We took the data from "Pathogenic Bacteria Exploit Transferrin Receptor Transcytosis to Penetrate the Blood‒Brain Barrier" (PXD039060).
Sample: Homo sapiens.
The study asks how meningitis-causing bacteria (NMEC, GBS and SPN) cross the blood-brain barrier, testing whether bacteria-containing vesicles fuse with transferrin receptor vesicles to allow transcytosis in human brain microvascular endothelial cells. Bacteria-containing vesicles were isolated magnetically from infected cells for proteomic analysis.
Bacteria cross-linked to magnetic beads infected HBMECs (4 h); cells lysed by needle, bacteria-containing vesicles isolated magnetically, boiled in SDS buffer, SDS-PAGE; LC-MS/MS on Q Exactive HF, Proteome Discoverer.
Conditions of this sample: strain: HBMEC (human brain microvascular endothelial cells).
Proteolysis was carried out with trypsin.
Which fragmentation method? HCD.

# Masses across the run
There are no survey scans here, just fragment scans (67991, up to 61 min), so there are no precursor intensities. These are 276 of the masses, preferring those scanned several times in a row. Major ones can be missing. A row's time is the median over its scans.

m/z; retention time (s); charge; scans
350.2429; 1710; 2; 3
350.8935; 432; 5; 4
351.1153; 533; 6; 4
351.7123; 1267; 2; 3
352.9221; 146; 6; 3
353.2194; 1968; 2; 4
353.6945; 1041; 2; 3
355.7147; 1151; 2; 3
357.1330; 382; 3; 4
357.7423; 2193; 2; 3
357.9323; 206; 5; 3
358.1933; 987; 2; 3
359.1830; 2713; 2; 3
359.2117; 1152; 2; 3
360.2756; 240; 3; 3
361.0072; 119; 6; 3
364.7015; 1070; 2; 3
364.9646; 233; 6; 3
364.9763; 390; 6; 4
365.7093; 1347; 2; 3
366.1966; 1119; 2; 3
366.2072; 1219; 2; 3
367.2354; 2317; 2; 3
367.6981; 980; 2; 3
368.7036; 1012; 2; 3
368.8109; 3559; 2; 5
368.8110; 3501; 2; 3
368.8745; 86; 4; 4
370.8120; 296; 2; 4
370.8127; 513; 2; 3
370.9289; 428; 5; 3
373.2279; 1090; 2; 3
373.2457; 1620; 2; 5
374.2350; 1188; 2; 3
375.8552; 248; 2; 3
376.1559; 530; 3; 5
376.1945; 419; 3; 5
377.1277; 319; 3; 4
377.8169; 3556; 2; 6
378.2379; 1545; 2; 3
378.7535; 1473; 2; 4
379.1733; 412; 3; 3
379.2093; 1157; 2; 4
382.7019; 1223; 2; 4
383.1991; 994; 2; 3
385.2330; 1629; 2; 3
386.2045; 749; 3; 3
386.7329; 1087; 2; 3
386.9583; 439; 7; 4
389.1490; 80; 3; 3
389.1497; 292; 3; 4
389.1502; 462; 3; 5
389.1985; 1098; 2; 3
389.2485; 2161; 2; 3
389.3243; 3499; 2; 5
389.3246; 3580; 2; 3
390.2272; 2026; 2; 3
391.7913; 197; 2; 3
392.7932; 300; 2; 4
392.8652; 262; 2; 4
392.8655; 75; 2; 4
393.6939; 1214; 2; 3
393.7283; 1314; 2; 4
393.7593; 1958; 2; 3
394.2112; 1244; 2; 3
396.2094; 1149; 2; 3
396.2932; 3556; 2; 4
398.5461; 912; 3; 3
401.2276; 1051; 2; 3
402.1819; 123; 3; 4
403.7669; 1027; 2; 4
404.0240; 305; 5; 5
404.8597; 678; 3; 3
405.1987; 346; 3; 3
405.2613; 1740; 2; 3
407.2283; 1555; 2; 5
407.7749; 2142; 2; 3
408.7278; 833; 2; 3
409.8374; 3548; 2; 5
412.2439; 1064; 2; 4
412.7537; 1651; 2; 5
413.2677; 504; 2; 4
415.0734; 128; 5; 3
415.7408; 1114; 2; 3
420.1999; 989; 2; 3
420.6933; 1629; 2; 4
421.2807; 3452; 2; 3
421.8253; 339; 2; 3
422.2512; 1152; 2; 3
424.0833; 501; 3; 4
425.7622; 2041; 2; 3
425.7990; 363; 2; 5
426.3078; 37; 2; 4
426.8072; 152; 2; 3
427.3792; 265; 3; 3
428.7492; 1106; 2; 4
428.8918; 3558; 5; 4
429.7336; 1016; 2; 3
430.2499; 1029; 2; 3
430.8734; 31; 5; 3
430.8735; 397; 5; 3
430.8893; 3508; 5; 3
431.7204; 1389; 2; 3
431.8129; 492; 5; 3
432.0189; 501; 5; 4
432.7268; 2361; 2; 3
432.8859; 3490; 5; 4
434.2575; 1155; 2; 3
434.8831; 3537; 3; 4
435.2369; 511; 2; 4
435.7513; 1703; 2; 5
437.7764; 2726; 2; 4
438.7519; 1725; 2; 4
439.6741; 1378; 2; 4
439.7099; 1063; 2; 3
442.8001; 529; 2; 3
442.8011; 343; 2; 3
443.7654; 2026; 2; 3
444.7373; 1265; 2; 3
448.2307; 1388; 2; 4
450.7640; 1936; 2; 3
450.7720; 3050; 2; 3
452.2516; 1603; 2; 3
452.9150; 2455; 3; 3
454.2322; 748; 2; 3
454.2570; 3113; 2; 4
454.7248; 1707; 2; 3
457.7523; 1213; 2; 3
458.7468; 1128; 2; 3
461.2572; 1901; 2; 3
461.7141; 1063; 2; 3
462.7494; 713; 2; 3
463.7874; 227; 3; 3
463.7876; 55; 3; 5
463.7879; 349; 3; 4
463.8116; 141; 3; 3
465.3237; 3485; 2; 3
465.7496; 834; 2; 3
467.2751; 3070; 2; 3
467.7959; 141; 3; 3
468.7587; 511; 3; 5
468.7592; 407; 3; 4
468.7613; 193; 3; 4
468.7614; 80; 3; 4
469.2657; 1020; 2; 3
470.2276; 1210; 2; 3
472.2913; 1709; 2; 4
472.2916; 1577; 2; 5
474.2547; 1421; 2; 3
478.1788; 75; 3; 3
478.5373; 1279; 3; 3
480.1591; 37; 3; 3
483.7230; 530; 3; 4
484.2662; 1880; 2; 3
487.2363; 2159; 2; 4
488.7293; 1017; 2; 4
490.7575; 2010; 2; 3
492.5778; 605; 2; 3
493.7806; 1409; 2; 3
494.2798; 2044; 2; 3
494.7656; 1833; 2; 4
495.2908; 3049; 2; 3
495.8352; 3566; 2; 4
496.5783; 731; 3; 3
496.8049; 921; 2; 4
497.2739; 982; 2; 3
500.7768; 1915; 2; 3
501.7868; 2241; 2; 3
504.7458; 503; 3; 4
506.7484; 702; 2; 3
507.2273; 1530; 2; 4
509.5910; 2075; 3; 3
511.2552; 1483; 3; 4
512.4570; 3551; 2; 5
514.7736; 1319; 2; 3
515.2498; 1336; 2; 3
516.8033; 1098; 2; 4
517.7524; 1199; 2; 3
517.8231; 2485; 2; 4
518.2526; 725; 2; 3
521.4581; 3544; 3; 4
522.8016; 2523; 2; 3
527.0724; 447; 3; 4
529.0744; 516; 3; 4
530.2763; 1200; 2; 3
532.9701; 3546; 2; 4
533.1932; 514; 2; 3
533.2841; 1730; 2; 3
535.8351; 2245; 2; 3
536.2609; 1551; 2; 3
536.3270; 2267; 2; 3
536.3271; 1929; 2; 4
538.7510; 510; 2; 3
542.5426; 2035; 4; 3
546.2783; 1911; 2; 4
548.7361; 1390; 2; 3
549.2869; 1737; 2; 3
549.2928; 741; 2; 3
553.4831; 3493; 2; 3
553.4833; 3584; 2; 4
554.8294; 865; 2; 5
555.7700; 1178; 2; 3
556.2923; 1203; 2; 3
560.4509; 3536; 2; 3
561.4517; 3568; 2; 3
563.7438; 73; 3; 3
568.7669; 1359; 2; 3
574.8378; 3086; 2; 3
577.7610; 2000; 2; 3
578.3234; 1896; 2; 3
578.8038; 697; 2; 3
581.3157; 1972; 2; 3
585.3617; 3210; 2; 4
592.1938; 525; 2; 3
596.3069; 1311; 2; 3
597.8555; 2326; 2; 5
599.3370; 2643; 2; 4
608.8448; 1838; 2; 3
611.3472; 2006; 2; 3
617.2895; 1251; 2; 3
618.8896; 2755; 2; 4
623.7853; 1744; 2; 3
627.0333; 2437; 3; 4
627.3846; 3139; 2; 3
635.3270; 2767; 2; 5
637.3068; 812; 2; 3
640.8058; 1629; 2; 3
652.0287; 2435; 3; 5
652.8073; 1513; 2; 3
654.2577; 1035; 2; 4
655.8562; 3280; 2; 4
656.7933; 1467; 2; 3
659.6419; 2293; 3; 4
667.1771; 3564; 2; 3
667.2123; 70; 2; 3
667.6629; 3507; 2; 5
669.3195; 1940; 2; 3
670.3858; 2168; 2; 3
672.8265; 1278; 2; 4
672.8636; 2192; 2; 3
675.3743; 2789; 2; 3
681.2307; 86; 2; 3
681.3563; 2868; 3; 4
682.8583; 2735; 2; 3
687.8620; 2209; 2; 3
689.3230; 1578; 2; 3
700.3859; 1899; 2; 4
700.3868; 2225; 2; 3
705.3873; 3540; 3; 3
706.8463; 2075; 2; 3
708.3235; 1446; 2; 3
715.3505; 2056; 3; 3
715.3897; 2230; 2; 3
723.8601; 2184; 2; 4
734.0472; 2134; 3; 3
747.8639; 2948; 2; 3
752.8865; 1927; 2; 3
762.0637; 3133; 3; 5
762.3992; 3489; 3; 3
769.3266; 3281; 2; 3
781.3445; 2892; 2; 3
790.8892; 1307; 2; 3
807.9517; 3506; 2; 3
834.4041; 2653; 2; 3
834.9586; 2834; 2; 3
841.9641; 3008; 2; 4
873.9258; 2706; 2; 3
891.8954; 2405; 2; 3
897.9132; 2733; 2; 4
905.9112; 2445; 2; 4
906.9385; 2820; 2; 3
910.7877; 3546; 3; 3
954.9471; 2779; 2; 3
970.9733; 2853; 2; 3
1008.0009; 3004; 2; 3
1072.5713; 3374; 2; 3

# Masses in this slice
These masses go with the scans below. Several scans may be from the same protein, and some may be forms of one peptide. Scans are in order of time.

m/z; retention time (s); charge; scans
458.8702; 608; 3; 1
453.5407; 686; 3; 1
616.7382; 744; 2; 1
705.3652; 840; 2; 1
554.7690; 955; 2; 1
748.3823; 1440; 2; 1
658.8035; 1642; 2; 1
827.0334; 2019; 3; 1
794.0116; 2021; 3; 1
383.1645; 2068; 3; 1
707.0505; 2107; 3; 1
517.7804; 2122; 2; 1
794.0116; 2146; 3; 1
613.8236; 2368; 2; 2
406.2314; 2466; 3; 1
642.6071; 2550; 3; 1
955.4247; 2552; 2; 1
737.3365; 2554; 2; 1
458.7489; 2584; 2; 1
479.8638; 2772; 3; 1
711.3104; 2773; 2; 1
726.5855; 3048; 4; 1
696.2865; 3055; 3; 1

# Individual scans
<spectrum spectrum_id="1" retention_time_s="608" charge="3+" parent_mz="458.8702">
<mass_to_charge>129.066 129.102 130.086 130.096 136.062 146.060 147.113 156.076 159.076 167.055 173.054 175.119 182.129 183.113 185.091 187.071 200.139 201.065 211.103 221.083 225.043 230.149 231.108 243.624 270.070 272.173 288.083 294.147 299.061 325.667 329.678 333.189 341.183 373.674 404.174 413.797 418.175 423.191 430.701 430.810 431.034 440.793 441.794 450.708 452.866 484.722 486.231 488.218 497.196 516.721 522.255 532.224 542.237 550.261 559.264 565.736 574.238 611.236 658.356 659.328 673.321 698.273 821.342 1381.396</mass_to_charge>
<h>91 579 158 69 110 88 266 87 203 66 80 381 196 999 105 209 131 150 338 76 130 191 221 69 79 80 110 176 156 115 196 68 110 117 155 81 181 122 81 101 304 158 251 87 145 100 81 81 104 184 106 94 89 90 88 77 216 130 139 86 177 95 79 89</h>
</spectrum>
Fragment matches:
  147.11 y1 +K
  294.15 y2 +M[Oxidation]
  423.19 y3 +E
  522.26 y4 +V
  659.33 y5 +H
  373.67 y6 2+ +S
  430.70 y7 2+ +N
  488.22 y8 2+ +D
  516.72 y9 2+ +G
  574.24 y10 2+ +D
  129.10 y1-H2O
  130.09 y1-NH3
  230.15 y2-CH4SO
  484.72 y9-CH4SO 2+
  542.24 y10-CH4SO 2+
  497.20 b5-H2O
  611.24 b6-H2O
  698.27 b7-H2O
  418.18 b8-H2O 2+
  532.22 b10-H2O 2+
  200.14 a2
  452.87 p-H2O 3+
  288.08 internal DGD
First choice: QVDGDNSHVEM[Oxidation]K
Conf.: 99%
Source protein: Transferrin receptor protein 1 (TFRC, P02786)

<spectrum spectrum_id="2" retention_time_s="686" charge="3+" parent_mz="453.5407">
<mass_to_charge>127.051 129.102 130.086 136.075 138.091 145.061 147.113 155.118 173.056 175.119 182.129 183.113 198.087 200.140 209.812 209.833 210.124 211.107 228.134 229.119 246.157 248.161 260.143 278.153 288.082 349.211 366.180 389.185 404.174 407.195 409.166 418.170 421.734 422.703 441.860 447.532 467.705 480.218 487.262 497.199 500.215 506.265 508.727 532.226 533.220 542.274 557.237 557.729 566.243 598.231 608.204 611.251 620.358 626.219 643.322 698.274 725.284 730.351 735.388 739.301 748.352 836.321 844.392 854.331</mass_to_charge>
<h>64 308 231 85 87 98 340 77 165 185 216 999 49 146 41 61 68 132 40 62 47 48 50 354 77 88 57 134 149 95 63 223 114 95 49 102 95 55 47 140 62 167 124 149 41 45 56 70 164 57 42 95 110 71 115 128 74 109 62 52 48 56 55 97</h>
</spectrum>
Relative to scan 1, this peptide measures about 15.99 Da lighter. Shared peaks include scan 1's y1. Shifted by that mass, divided by the ion's charge: that scan's y2 to 278.15, y3 to 407.20, y4 to 506.27, y7 2+ to 422.70, y8 2+ to 480.22.
Fragment matches:
  147.11 y1 +K
  278.15 y2 +M
  407.20 y3 +E
  506.27 y4 +V
  643.32 y5 +H
  730.35 y6 +S
  844.39 y7 +N
  422.70 y7 2+
  480.22 y8 2+ +D
  508.73 y9 2+ +G
  566.24 y10 2+ +D
  228.13 b2 +QV
  129.10 y1-H2O
  130.09 y1-NH3
  260.14 y2-H2O
  389.19 y3-H2O
  500.22 y9-NH3 2+
  557.24 y10-H2O 2+
  557.73 y10-NH3 2+
  210.12 b2-H2O
  211.11 b2-NH3
  497.20 b5-H2O
  698.27 b7-H2O
  836.32 b8-NH3
  418.17 b8-H2O 2+
  467.71 b9-H2O 2+
  532.23 b10-H2O 2+
  598.23 b11-NH3 2+
  200.14 a2
  447.53 p-H2O 3+
  229.12 internal VE
  366.18 internal HVE
First choice: QVDGDNSHVEMK
Conf.: 99%
Source protein: Transferrin receptor protein 1 (TFRC, P02786)
Further peaks fit a co-eluting peptide: DGDGTITTK (2+), giving b2 173.06, y2 248.16, b3 288.08, y3 349.21, y6 620.36, y7 735.39

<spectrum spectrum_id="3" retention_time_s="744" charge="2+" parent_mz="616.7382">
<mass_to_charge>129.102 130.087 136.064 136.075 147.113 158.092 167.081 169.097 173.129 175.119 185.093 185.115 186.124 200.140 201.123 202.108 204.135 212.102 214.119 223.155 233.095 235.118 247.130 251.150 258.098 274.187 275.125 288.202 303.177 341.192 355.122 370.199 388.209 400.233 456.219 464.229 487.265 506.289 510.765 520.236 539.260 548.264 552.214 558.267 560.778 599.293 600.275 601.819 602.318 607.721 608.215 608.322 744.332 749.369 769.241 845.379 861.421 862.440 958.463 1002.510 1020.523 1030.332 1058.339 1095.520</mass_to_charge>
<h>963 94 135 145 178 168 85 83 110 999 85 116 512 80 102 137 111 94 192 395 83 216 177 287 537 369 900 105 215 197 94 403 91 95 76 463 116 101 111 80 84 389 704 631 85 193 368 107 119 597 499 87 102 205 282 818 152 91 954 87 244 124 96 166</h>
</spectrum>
Fragment matches: nothing assigned
First choice: unidentified

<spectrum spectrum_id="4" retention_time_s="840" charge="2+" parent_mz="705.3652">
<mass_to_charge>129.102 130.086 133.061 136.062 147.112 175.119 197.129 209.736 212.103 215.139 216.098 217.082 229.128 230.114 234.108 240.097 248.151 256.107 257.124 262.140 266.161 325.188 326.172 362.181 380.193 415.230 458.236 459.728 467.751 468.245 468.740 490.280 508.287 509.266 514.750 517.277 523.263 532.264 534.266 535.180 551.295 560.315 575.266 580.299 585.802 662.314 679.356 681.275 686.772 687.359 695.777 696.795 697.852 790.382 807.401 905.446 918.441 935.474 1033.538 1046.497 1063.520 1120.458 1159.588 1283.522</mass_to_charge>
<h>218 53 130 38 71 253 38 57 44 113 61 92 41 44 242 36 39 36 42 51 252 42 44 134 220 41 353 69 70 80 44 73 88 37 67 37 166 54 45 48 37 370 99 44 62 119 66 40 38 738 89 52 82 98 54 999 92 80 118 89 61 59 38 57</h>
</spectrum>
Fragment matches:
  133.06 y1 +N
  234.11 y2 +T
  534.27 y9 2+
  230.11 b2 +QT
  551.30 b5 +IAH
  679.36 b6 +Q
  807.40 b7 +Q
  935.47 b8 +Q
  468.25 b8 2+
  1063.52 b9 +Q
  532.26 b9 2+
  216.10 y2-H2O
  217.08 y2-NH3
  212.10 b2-H2O
  325.19 b3-H2O
  326.17 b3-NH3
  662.31 b6-NH3
  790.38 b7-NH3
  918.44 b8-NH3
  459.73 b8-NH3 2+
  1046.50 b9-NH3
  523.26 b9-H2O 2+
  1159.59 b10-NH3
  580.30 b10-NH3 2+
First choice: QTIAHQQQQLTN
Conf.: 99%
Source protein: Poly(U)-binding-splicing factor PUF60 (PUF60, Q9UHX1)

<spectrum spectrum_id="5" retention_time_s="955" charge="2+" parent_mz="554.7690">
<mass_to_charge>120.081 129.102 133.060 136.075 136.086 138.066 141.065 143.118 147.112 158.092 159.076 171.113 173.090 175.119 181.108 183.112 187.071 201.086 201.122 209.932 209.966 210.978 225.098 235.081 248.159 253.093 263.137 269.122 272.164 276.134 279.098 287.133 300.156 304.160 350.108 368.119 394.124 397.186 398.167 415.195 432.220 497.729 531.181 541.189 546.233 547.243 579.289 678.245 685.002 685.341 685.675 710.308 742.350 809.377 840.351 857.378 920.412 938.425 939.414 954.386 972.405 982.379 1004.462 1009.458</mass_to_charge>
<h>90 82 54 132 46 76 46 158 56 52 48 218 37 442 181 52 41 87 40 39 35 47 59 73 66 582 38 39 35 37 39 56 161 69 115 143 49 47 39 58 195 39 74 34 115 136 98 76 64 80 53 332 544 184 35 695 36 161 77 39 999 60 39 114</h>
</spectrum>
Fragment matches:
  175.12 y1 +R
  304.16 y2 +E
  432.22 y3 +Q
  547.24 y4 +D
  710.31 y5 +Y
  809.38 y6 +V
  938.43 y7 +E
  1009.46 y8 +A
  171.11 b2 +VA
  300.16 b3 +E
  158.09 y1-NH3
  287.13 y2-NH3
  415.20 y3-NH3
  920.41 y7-H2O
  143.12 a2
  272.16 a3
  136.08 imm Y
First choice: VAEVYDQER
Conf.: 99%
Source protein: Poly(U)-binding-splicing factor PUF60 (PUF60, Q9UHX1)

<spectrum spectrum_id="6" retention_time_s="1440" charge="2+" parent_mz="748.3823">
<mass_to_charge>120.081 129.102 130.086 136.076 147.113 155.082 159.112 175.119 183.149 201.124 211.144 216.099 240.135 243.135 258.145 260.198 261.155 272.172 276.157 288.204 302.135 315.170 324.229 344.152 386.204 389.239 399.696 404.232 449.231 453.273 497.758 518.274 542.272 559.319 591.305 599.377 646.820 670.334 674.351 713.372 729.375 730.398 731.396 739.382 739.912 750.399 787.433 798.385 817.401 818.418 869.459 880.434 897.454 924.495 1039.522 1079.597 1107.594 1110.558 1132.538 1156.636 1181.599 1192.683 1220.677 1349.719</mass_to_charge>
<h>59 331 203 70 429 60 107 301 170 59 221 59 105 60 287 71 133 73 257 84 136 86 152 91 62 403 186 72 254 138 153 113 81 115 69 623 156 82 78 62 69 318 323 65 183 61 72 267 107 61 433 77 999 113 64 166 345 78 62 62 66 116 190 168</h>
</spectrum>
Fragment matches:
  175.12 y1 +R
  272.17 y2 +P
  559.32 y5 +SIS
  674.35 y6 +D
  787.43 y7 +L
  924.50 y8 +H
  1039.52 y9 +D
  1110.56 y10 +A
  1181.60 y11 +A
  591.31 y11 2+
  315.17 b3 +SVQ
  386.20 b4 +A
  646.82 y12-NH3 2+
  159.11 a2
  739.38 p-H2O 2+
First choice: SVQAADHLDSISPR
Conf.: 90%
Source protein: Uncharacterized protein FLJ45252 (Q6ZSR9)

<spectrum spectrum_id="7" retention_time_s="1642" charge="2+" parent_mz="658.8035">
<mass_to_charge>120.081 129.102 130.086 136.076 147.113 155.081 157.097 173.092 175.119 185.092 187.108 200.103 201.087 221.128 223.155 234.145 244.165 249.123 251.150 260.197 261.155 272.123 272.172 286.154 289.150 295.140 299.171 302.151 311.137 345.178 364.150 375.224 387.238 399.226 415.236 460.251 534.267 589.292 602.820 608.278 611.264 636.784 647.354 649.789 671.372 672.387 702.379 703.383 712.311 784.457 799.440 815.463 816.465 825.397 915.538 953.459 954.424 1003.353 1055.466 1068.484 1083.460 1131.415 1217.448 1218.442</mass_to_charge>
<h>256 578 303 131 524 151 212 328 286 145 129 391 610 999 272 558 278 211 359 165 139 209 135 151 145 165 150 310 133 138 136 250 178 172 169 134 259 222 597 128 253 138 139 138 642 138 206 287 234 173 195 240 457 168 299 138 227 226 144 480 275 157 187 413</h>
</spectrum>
Fragment matches:
  147.11 y1 +K
  234.15 y2 +S
  611.26 y5 +PE[Cation:Na]E
  712.31 y6 +T
  825.40 y7 +L
  953.46 y8 +Q
  1068.48 y9 +D
  608.28 y10 2+ +F
  249.12 b2 +TF
  364.15 b3 +D
  954.42 b8
  1083.46 b9 +E
  129.10 y1-H2O
  130.09 y1-NH3
  345.18 y3-H2O
  221.13 a2
  1055.47 a9
  120.08 imm F
First choice: TFDQLTPEESK, carrying a sodium ion in place of a proton (+21.982 Da) at an undetermined site
Conf.: 90%
Source protein: Calumenin (CALU, O43852)

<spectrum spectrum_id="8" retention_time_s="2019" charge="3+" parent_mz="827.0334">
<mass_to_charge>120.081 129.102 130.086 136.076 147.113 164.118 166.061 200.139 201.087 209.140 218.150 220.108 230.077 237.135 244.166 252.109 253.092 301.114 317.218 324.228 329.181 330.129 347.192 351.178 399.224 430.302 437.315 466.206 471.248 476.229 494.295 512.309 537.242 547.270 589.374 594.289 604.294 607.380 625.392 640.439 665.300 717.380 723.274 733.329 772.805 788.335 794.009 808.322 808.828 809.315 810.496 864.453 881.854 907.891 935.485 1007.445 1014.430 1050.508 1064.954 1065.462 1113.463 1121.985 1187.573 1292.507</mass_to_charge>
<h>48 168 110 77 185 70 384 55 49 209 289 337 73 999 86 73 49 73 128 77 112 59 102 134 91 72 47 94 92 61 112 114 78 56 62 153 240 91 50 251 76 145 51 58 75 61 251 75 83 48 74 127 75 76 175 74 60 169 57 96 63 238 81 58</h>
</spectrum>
Fragment matches:
  147.11 y1 +K
  218.15 y2 +A
  347.19 y3 +E
  476.23 y4 +E
  547.27 y5 +A
  604.29 y6 +G
  717.38 y7 +L
  864.45 y8 +F
  935.49 y9 +A
  1050.51 y10 +D
  1187.57 y11 +H
  594.29 y11 2+
  733.33 y13 2+ +YD
  907.89 y16 2+ +SFD
  1007.45 y18 2+ +AQ
  1064.95 y19 2+ +D
  1121.99 y20 2+ +N
  794.01 y21 3+ +H
  237.14 b2 +VH
  351.18 b3 +N
  466.21 b4 +D
  537.24 b5 +A
  665.30 b6 +Q
  1014.43 b9 +SFD
  1292.51 b11 +YD
  772.81 b13 2+ +HD
  808.32 b14 2+ +A
  881.85 b15 2+ +F
  129.10 y1-H2O
  130.09 y1-NH3
  200.14 y2-H2O
  329.18 y3-H2O
  1113.46 y20-NH3 2+
  209.14 a2
  201.09 internal AE
  230.08 internal ND
  252.11 internal HN
  253.09 internal DH
  301.11 internal NDA
  330.13 internal AEE
  120.08 imm F
  136.08 imm Y
  808.83 b14 2+ M+1
  1065.46 y19 2+ M+1
First choice: VHNDAQSFDYDHDAFLGAEEAK
Conf.: 99%
Source protein: Calumenin (CALU, O43852)

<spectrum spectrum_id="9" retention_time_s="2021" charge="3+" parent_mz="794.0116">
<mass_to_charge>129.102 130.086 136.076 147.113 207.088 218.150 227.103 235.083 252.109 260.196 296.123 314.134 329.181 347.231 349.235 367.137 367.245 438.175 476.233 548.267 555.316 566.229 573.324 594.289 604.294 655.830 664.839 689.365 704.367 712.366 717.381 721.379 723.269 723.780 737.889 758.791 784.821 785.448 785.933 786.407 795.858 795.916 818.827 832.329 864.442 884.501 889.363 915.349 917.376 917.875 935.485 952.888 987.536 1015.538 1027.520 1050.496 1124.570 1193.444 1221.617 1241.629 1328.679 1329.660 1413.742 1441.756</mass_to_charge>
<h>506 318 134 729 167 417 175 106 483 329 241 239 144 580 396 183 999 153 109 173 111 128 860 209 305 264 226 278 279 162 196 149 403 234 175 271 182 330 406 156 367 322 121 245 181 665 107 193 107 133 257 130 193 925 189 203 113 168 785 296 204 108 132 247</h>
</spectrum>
Relative to scan 8, the neutral mass is about 99.07 Da lighter. Shared peaks include scan 8's y2, y4, y6, y7, y8, y9, y10 and y11 2+. Moved by the same mass: scan 8's b3 to 252.11 (b2 here), b4 to 367.14 (b3 here), b5 to 438.18 (b4 here), b6 to 566.23 (b5 here), b9 to 915.35 (b8 here).
Fragment matches:
  147.11 y1 +K
  218.15 y2 +A
  476.23 y4 +EE
  604.29 y6 +GA
  717.38 y7 +L
  864.44 y8 +F
  935.49 y9 +A
  1050.50 y10 +D
  594.29 y11 2+ +H
  252.11 b2 +HN
  367.14 b3 +D
  438.18 b4 +A
  566.23 b5 +Q
  915.35 b8 +SFD
  1193.44 b10 +YD
  723.27 b12 2+ +HD
  758.79 b13 2+ +A
  832.33 b14 2+ +F
  917.38 b16 2+ +LG
  952.89 b17 2+ +A
  129.10 y1-H2O
  130.09 y1-NH3
  329.18 y3-H2O
  235.08 b2-NH3
  136.08 imm Y
  917.88 b16 2+ M+1
First choice: HNDAQSFDYDHDAFLGAEEAK
Conf.: 99%
Source protein: Calumenin (CALU, O43852)

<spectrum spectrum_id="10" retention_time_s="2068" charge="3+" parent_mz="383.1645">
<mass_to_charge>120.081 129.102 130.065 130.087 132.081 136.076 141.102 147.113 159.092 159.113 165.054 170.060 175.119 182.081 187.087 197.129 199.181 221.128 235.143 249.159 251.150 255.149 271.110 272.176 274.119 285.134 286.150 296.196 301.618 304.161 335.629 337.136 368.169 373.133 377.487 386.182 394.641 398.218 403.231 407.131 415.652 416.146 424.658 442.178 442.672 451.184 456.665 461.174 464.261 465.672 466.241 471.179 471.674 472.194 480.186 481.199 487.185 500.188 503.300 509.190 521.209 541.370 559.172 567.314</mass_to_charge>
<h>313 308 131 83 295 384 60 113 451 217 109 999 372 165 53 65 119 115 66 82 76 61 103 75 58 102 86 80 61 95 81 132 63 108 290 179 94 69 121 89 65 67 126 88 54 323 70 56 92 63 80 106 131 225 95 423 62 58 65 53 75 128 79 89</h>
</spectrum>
Fragment matches:
  175.12 y1 +R
  304.16 y2 +E
  403.23 y3 +V
  424.66 y6 2+ +YE[Cation:Ca]D
  481.20 y7 2+ +I
  286.15 y2-H2O
  415.65 y6-H2O 2+
  416.15 y6-NH3 2+
  472.19 y7-H2O 2+
  272.18 a2
  377.49 p-NH3 3+
  559.17 internal IYE[Cation:Ca]D
  136.08 imm Y
  159.09 imm W
First choice: WIYEDVER with a calcium ion in place of two protons (+37.947 Da) (unlocalised)
Conf.: 90%
Source protein: Calumenin (CALU, O43852)

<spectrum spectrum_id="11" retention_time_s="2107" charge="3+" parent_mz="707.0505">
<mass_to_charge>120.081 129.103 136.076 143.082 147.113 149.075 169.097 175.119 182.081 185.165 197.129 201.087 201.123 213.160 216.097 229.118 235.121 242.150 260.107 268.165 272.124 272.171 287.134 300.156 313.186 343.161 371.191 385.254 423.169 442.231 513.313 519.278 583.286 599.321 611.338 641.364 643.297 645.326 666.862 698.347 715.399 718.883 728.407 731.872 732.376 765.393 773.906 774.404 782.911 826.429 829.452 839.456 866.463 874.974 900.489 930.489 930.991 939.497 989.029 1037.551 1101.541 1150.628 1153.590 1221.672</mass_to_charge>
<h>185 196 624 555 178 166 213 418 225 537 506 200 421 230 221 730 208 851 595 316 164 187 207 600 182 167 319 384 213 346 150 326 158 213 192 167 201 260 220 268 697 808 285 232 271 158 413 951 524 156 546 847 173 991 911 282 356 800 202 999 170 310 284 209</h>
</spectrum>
Fragment matches:
  175.12 y1 +R
  385.25 y3 +PL
  513.31 y4 +Q
  728.41 y6 +SQ
  829.45 y7 +T
  900.49 y8 +A
  1037.55 y9 +H
  519.28 y9 2+
  1150.63 y10 +L
  1221.67 y11 +A
  611.34 y11 2+
  718.88 y13 2+ +SQ
  782.91 y14 2+ +Q
  839.46 y15 2+ +L
  874.97 y16 2+ +A
  939.50 y17 2+ +E
  989.03 y18 2+ +V
  143.08 b2 +AA
  242.15 b3 +V
  371.19 b4 +E
  442.23 b5 +A
  666.86 y12-NH3 2+
  773.91 y14-H2O 2+
  774.40 y14-NH3 2+
  866.46 y16-NH3 2+
  930.49 y17-H2O 2+
  930.99 y17-NH3 2+
  201.09 internal EA
  201.12 internal VE-CO
  216.10 internal QS
  229.12 internal VE
  287.13 internal SQA
  300.16 internal AVE
  313.19 internal ALQ
First choice: AAVEALQSQALHATSQQPLR
Conf.: 99%
Source protein: Septin-8 (SEPTIN8, Q92599)

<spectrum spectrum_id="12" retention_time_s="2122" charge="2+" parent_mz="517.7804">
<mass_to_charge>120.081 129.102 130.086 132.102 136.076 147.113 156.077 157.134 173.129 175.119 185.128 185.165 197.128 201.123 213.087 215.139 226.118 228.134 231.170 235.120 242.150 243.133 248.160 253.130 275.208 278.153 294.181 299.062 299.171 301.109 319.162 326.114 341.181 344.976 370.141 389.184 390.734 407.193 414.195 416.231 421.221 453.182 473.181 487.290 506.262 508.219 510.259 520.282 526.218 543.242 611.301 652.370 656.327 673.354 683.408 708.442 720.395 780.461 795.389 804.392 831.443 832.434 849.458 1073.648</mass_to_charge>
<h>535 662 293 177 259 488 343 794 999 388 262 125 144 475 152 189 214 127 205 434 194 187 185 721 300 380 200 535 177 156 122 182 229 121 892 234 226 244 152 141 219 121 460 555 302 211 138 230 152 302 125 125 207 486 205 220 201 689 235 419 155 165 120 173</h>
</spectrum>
Fragment matches:
  132.10 y1 +L
  231.17 y2 +V
  673.35 b6
  804.39 b7 +M
  656.33 b6-NH3
First choice: KQESTVMVL
Conf.: 55%
Source protein: Poly(U)-binding-splicing factor PUF60 (PUF60, Q9UHX1), if the peptide is right

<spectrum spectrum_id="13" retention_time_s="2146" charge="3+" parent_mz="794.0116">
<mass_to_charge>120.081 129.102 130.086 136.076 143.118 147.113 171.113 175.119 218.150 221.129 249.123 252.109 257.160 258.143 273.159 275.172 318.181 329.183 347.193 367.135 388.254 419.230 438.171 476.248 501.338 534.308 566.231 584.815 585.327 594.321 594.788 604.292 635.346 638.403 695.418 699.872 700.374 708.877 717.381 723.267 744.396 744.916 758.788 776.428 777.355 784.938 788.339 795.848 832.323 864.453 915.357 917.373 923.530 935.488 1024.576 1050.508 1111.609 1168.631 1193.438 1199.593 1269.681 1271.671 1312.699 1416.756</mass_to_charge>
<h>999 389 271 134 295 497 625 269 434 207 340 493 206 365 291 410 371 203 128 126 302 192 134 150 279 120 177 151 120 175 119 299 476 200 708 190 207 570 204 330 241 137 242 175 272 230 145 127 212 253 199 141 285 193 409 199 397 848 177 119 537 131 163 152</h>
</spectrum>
Same precursor as scan 9, but 2 min later. Shared peaks include that scan's b16 2+, y1, y2, y6, y7, y8, y9 and y10.
Fragment matches:
  147.11 y1 +K
  218.15 y2 +A
  347.19 y3 +E
  604.29 y6 +GAE
  717.38 y7 +L
  864.45 y8 +F
  935.49 y9 +A
  1050.51 y10 +D
  252.11 b2 +HN
  367.14 b3 +D
  438.17 b4 +A
  566.23 b5 +Q
  915.36 b8 +SFD
  1193.44 b10 +YD
  723.27 b12 2+ +HD
  758.79 b13 2+ +A
  832.32 b14 2+ +F
  917.37 b16 2+ +LG
  129.10 y1-H2O
  130.09 y1-NH3
  329.18 y3-H2O
  788.34 p-NH3 3+
  318.18 internal FLG
  120.08 imm F
  136.08 imm Y
First choice: HNDAQSFDYDHDAFLGAEEAK
Conf.: 99%
Source protein: Calumenin (CALU, O43852)

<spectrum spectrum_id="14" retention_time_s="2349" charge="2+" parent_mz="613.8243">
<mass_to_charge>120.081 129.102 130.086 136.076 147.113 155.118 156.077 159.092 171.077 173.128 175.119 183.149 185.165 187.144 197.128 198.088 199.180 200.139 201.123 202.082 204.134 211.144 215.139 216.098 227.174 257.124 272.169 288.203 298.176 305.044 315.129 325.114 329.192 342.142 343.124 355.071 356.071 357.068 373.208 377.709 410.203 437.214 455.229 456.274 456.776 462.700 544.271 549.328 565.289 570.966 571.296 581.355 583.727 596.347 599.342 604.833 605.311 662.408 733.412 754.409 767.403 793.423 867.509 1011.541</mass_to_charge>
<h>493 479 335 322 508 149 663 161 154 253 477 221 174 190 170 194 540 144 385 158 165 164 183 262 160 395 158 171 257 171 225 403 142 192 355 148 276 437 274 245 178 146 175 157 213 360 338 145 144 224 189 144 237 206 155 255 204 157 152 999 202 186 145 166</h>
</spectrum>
Fragment matches:
  156.08 y1 +H
  257.12 y2 +T
  544.27 y5 +SSL
  754.41 y7 +PL
  377.71 y7 2+
  1011.54 y10 +GSL
  216.10 b2 +QS
  198.09 b2-H2O
  342.14 b4-H2O
  343.12 b4-NH3
  455.23 b5-H2O
  605.31 p-NH3 2+
  298.18 internal SLP
  599.34 internal PLSSLT
First choice: QSGSLPLSSLTH
Conf.: 99%
Source protein: Origin recognition complex subunit 2 (ORC2, Q13416)

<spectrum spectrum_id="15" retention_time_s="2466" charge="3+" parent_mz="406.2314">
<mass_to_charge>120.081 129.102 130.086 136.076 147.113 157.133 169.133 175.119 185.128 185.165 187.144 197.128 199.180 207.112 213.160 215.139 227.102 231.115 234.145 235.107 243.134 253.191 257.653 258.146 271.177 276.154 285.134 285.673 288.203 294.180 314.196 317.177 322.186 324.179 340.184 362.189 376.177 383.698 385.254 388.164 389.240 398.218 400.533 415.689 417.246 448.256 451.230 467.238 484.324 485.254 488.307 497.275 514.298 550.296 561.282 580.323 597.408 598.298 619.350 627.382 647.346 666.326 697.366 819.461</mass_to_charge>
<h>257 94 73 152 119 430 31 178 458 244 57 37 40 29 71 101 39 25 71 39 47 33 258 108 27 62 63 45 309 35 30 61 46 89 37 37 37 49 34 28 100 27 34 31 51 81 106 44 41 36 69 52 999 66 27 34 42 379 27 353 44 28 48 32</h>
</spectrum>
Fragment matches:
  147.11 y1 +K
  276.15 y2 +E
  389.24 y3 +L
  488.31 y4 +V
  619.35 y5 +M
  819.46 y7 +SL
  398.22 b3 +LFH
  485.25 b4 +S
  243.13 b4 2+
  129.10 y1-H2O
  130.09 y1-NH3
  258.15 y2-H2O
  467.24 b4-H2O
  580.32 b5-H2O
  120.08 imm F
First choice: LFHSLMVLEK
Conf.: 99%
Source protein: Alpha-mannosidase 2 (MAN2A1, Q16706)

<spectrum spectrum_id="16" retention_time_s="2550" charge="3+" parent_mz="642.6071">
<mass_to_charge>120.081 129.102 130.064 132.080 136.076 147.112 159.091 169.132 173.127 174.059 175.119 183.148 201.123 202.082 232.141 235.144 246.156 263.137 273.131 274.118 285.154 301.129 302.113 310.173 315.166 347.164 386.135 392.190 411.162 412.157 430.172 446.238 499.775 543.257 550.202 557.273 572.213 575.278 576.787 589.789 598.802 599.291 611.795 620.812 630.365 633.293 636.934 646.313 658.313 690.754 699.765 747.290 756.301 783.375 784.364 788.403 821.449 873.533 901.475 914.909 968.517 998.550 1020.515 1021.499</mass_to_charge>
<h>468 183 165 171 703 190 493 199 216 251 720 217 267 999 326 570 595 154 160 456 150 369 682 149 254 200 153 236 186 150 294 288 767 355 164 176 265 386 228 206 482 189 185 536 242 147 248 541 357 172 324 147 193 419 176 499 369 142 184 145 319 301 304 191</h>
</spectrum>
Fragment matches:
  175.12 y1 +R
  246.16 y2 +A
  446.24 y4 +AE
  575.28 y5 +E
  646.31 y6 +A
  783.38 y7 +H
  392.19 y7 2+
  699.77 y12 2+
  756.30 y13 2+ +L
  302.11 b2 +DW
  557.27 y5-H2O
  690.75 y12-H2O 2+
  274.12 a2
  636.93 p-NH3 3+
  136.08 imm Y
  159.09 imm W
First choice: DWILPSDYDHAEAEAR plus a calcium ion in place of two protons (+37.947 Da), site not determined
Conf.: 90%
Source protein: Calumenin (CALU, O43852)

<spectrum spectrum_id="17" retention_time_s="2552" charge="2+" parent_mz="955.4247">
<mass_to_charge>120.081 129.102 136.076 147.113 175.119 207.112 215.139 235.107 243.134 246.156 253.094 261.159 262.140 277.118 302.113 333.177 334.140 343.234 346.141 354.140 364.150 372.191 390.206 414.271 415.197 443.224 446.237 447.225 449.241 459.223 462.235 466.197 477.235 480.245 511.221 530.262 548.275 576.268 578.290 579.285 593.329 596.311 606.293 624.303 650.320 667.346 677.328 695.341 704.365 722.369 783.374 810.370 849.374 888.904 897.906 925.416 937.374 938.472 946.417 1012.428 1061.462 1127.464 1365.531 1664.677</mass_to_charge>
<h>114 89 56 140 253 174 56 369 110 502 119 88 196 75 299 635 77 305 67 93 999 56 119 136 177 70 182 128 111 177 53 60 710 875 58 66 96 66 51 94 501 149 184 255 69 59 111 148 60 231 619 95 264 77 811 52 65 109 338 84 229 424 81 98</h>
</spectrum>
Compared with scan 16, the neutral mass is about 15.96 Da lighter. Recurring here: that scan's b2, y1, y2, y4 and y7.
Fragment matches:
  175.12 y1 +R
  246.16 y2 +A
  446.24 y4 +AE
  783.37 y7 +HAE
  1061.46 y9 +YD
  897.91 y15 2+
  302.11 b2 +DW
  415.20 b3 +I
  849.37 b7
  1127.46 b9 +YD
  1664.68 b14
  1365.53 y12-NH3
  888.90 y15-H2O 2+
  946.42 p-H2O 2+
  136.08 imm Y
First choice: DWILPSDYDHAEAEAR with a sodium ion in place of a proton (+21.982 Da) (unlocalised)
Conf.: 90%
Source protein: Calumenin (CALU, O43852)

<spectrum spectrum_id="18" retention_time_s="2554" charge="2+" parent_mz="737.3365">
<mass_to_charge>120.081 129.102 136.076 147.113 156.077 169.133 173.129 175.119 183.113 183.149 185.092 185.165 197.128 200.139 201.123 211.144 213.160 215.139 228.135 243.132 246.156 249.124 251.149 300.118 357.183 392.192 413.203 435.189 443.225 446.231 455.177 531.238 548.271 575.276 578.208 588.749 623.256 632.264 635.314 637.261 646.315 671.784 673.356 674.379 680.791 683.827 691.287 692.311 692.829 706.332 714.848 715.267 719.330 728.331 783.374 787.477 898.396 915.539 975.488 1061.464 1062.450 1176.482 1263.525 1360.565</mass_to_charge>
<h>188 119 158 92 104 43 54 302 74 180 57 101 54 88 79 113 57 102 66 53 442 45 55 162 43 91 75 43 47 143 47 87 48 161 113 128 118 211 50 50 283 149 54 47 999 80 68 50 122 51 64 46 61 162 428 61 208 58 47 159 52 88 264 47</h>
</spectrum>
Compared with scan 17, this peptide measures about 436.18 Da lighter. Recurring here: scan 17's y1, y2, y4, y7 and y9. Moved by the same mass: scan 17's b7 to 413.20 (b4 here), b9 to 691.29 (b6 here).
Fragment matches:
  175.12 y1 +R
  246.16 y2 +A
  446.23 y4 +AE
  575.28 y5 +E
  646.32 y6 +A
  783.37 y7 +H
  392.19 y7 2+
  898.40 y8 +D
  1061.46 y9 +Y
  531.24 y9 2+
  1176.48 y10 +D
  588.75 y10 2+
  1263.53 y11 +S
  632.26 y11 2+
  1360.57 y12 +P
  680.79 y12 2+
  211.14 b2 +LP
  413.20 b4 +SD
  691.29 b6 +YD
  357.18 y3-H2O
  623.26 y11-H2O 2+
  671.78 y12-H2O 2+
  183.15 a2
  728.33 p-H2O 2+
  185.09 internal PS
  300.12 internal PSD
  578.21 internal PSDYD
  715.27 internal PSDYDH
  136.08 imm Y
First choice: LPSDYDHAEAEAR
Conf.: 99%
Source protein: Calumenin (CALU, O43852)

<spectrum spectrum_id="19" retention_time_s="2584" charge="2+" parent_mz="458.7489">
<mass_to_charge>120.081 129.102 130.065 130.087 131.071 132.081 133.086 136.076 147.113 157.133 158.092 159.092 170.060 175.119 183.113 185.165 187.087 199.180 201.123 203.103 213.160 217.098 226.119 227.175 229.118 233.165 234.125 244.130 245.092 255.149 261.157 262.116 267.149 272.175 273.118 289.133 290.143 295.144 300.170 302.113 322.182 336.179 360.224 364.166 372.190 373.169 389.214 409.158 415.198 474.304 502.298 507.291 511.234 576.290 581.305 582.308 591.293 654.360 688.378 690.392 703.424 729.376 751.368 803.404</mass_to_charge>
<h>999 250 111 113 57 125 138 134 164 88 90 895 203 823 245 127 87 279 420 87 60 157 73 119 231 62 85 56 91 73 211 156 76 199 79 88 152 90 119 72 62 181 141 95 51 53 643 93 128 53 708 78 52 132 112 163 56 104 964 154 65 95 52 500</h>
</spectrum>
Fragment matches:
  175.12 y1 +R
  290.14 y2 +D
  389.21 y3 +V
  502.30 y4 +L
  688.38 y5 +W
  803.40 y6 +D
  229.12 b2 +LD
  415.20 b3 +W
  158.09 y1-NH3
  273.12 y2-NH3
  372.19 y3-NH3
  336.18 y5-NH3 2+
  201.12 a2
  185.17 internal LV-CO
  213.16 internal LV
  272.18 internal WL-CO
  300.17 internal WL
  302.11 internal DW
  159.09 imm W
First choice: LDWLVDR
Conf.: 99%
Source protein: CDK5 regulatory subunit-associated protein 3 (CDK5RAP3, Q96JB5)

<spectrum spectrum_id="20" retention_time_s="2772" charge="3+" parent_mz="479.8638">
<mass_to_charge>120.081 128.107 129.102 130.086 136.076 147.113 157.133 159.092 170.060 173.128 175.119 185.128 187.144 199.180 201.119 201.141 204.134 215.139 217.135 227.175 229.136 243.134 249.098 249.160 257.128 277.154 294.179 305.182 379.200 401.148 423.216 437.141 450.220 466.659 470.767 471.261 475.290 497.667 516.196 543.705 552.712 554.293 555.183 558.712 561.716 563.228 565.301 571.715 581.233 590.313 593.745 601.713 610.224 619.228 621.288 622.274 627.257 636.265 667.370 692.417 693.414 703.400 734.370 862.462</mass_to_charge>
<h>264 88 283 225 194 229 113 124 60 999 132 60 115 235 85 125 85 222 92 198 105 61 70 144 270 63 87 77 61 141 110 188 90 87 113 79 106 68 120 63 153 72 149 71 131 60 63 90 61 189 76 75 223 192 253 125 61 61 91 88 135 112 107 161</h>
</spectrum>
Fragment matches:
  147.11 y1 +K
  379.20 y3 +TM
  565.30 y5 +SV
  561.72 y9 2+
  619.23 y10 2+ +D
  129.10 y1-H2O
  130.09 y1-NH3
  552.71 y9-H2O 2+
  610.22 y10-H2O 2+
  173.13 a2
  159.09 imm W
First choice: SIDMSWDSVTMK + a calcium ion in place of two protons (+37.947 Da) (site open)
Conf.: 40%
Source protein: Poly(U)-binding-splicing factor PUF60 (PUF60, Q9UHX1), if the peptide is right

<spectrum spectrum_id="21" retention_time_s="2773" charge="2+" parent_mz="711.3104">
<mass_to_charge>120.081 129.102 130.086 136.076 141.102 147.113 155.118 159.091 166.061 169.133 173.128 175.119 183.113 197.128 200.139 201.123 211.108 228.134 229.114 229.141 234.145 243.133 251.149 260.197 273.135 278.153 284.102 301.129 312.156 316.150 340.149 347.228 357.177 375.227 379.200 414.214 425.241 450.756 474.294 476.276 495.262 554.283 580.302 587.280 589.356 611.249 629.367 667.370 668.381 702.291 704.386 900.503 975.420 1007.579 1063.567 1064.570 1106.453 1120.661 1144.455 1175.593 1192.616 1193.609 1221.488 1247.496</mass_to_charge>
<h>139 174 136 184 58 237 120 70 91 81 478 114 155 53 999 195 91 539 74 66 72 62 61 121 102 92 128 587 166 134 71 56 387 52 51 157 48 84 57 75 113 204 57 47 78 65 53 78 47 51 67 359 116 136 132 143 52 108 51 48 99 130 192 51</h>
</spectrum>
Fragment matches:
  147.11 y1 +K
  278.15 y2 +M
  379.20 y3 +T
  975.42 y8
  1106.45 y9 +M
  1221.49 y10 +D
  611.25 y10 2+
  201.12 b2 +SI
  316.15 b3 +D
  1144.46 b10
  129.10 y1-H2O
  130.09 y1-NH3
  183.11 b2-H2O
  173.13 a2
  159.09 imm W
First choice: SIDMSWDSVTMK with a sodium ion in place of a proton (+21.982 Da); the site is not settled
Conf.: 90%
Source protein: Poly(U)-binding-splicing factor PUF60 (PUF60, Q9UHX1)

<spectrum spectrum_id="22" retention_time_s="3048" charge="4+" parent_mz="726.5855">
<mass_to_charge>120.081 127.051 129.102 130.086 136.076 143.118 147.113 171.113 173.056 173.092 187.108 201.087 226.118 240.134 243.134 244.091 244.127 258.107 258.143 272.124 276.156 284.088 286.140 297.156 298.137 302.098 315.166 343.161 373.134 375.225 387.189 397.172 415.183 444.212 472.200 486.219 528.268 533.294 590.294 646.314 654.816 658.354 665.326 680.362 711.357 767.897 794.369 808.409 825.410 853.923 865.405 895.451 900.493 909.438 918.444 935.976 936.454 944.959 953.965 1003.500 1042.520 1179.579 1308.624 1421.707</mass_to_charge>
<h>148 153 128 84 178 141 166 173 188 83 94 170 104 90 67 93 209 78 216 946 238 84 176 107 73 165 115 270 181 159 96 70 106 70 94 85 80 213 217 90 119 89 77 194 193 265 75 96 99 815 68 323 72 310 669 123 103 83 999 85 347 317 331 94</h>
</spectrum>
Fragment matches:
  147.11 y1 +K
  343.16 b3 +QVD
  129.10 y1-H2O
  130.09 y1-NH3
  173.09 y3-NH3 2+
  315.17 a3
First choice: QVDGDNSHVEMKLAVDEEENADNNTK with an M+2 precursor
Conf.: 40%
Source protein: Transferrin receptor protein 1 (TFRC, P02786), if the peptide is right

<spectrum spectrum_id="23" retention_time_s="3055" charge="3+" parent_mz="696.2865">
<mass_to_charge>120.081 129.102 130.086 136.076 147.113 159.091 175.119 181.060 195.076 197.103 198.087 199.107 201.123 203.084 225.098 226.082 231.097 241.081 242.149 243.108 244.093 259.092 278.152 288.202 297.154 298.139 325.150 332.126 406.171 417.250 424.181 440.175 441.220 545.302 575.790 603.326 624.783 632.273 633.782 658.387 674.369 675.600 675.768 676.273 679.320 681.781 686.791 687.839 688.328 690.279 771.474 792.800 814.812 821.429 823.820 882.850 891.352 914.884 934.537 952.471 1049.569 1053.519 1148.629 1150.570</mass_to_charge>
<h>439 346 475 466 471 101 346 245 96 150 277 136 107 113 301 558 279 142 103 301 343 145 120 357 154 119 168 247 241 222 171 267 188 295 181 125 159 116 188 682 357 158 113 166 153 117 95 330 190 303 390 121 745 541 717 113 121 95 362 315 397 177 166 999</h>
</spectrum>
Fragment matches:
  147.11 y1 +K
  278.15 y2 +M
  441.22 y3 +Y
  681.78 y10 2+
  914.88 y14 2+
  259.09 b2 +EE
  823.82 b13 2+
  129.10 y1-H2O
  130.09 y1-NH3
  241.08 b2-H2O
  675.77 b11-H2O 2+
  814.81 b13-H2O 2+
  231.10 a2
  690.28 p-H2O 3+
  120.08 imm F
  136.08 imm Y
  676.27 b11-H2O 2+ M+1
First choice: EEFTAFLHPEEYDYMK and a calcium ion in place of two protons (+37.947 Da), position not fixed by the fragments
Conf.: 40%
Source protein: Calumenin (CALU, O43852), if the peptide is right

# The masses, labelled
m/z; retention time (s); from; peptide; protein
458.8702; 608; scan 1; QVDGDNSHVEM[Oxidation]K; TFRC
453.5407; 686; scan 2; QVDGDNSHVEMK; TFRC
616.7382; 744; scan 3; not assigned; -
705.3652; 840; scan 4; QTIAHQQQQLTN; PUF60
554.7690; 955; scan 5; VAEVYDQER; PUF60
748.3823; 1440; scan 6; SVQAADHLDSISPR; Uncharacterized protein FLJ45252 (Q6ZSR9)
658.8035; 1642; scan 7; TFDQLTPEESK and a sodium ion in place of a proton (+21.982 Da), position not fixed by the fragments; CALU
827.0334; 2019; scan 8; VHNDAQSFDYDHDAFLGAEEAK; CALU
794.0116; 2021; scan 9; HNDAQSFDYDHDAFLGAEEAK; CALU
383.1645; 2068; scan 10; WIYEDVER, carrying a calcium ion in place of two protons (+37.947 Da) at an undetermined site; CALU
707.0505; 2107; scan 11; AAVEALQSQALHATSQQPLR; SEPTIN8
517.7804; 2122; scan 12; KQESTVMVL (uncertain); PUF60, if the peptide is right
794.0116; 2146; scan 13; HNDAQSFDYDHDAFLGAEEAK; CALU
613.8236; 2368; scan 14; QSGSLPLSSLTH; ORC2
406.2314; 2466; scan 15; LFHSLMVLEK; MAN2A1
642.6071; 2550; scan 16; DWILPSDYDHAEAEAR and a calcium ion in place of two protons (+37.947 Da), position not fixed by the fragments; CALU
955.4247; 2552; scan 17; DWILPSDYDHAEAEAR with a sodium ion in place of a proton (+21.982 Da); the site is not settled; CALU
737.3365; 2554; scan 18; LPSDYDHAEAEAR; CALU
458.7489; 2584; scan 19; LDWLVDR; CDK5RAP3
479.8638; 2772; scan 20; SIDMSWDSVTMK with a calcium ion in place of two protons (+37.947 Da); the site is not settled (only a guess); PUF60, if the peptide is right
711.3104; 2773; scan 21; SIDMSWDSVTMK and a sodium ion in place of a proton (+21.982 Da), position not fixed by the fragments; PUF60
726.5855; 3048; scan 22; QVDGDNSHVEMKLAVDEEENADNNTK with an M+2 precursor (only a guess); TFRC, if the peptide is right
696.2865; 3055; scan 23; EEFTAFLHPEEYDYMK + a calcium ion in place of two protons (+37.947 Da) (site open) (only a guess); CALU, if the peptide is right

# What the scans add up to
- Scans 4, 5 and 21: 3 peptides of Poly(U)-binding-splicing factor PUF60 (PUF60, Q9UHX1). These scans cover residues 86-97, 157-168 and 543-551 of its 559 residues. Scans 12 and 20 may belong here too.
- Scans 7, 8, 9, 10, 13, 16, 17 and 18: 6 peptides of Calumenin (CALU, O43852). These scans cover residues 38-70, 104-111 and 256-271 of its 315 residues. Scan 23 may belong here too.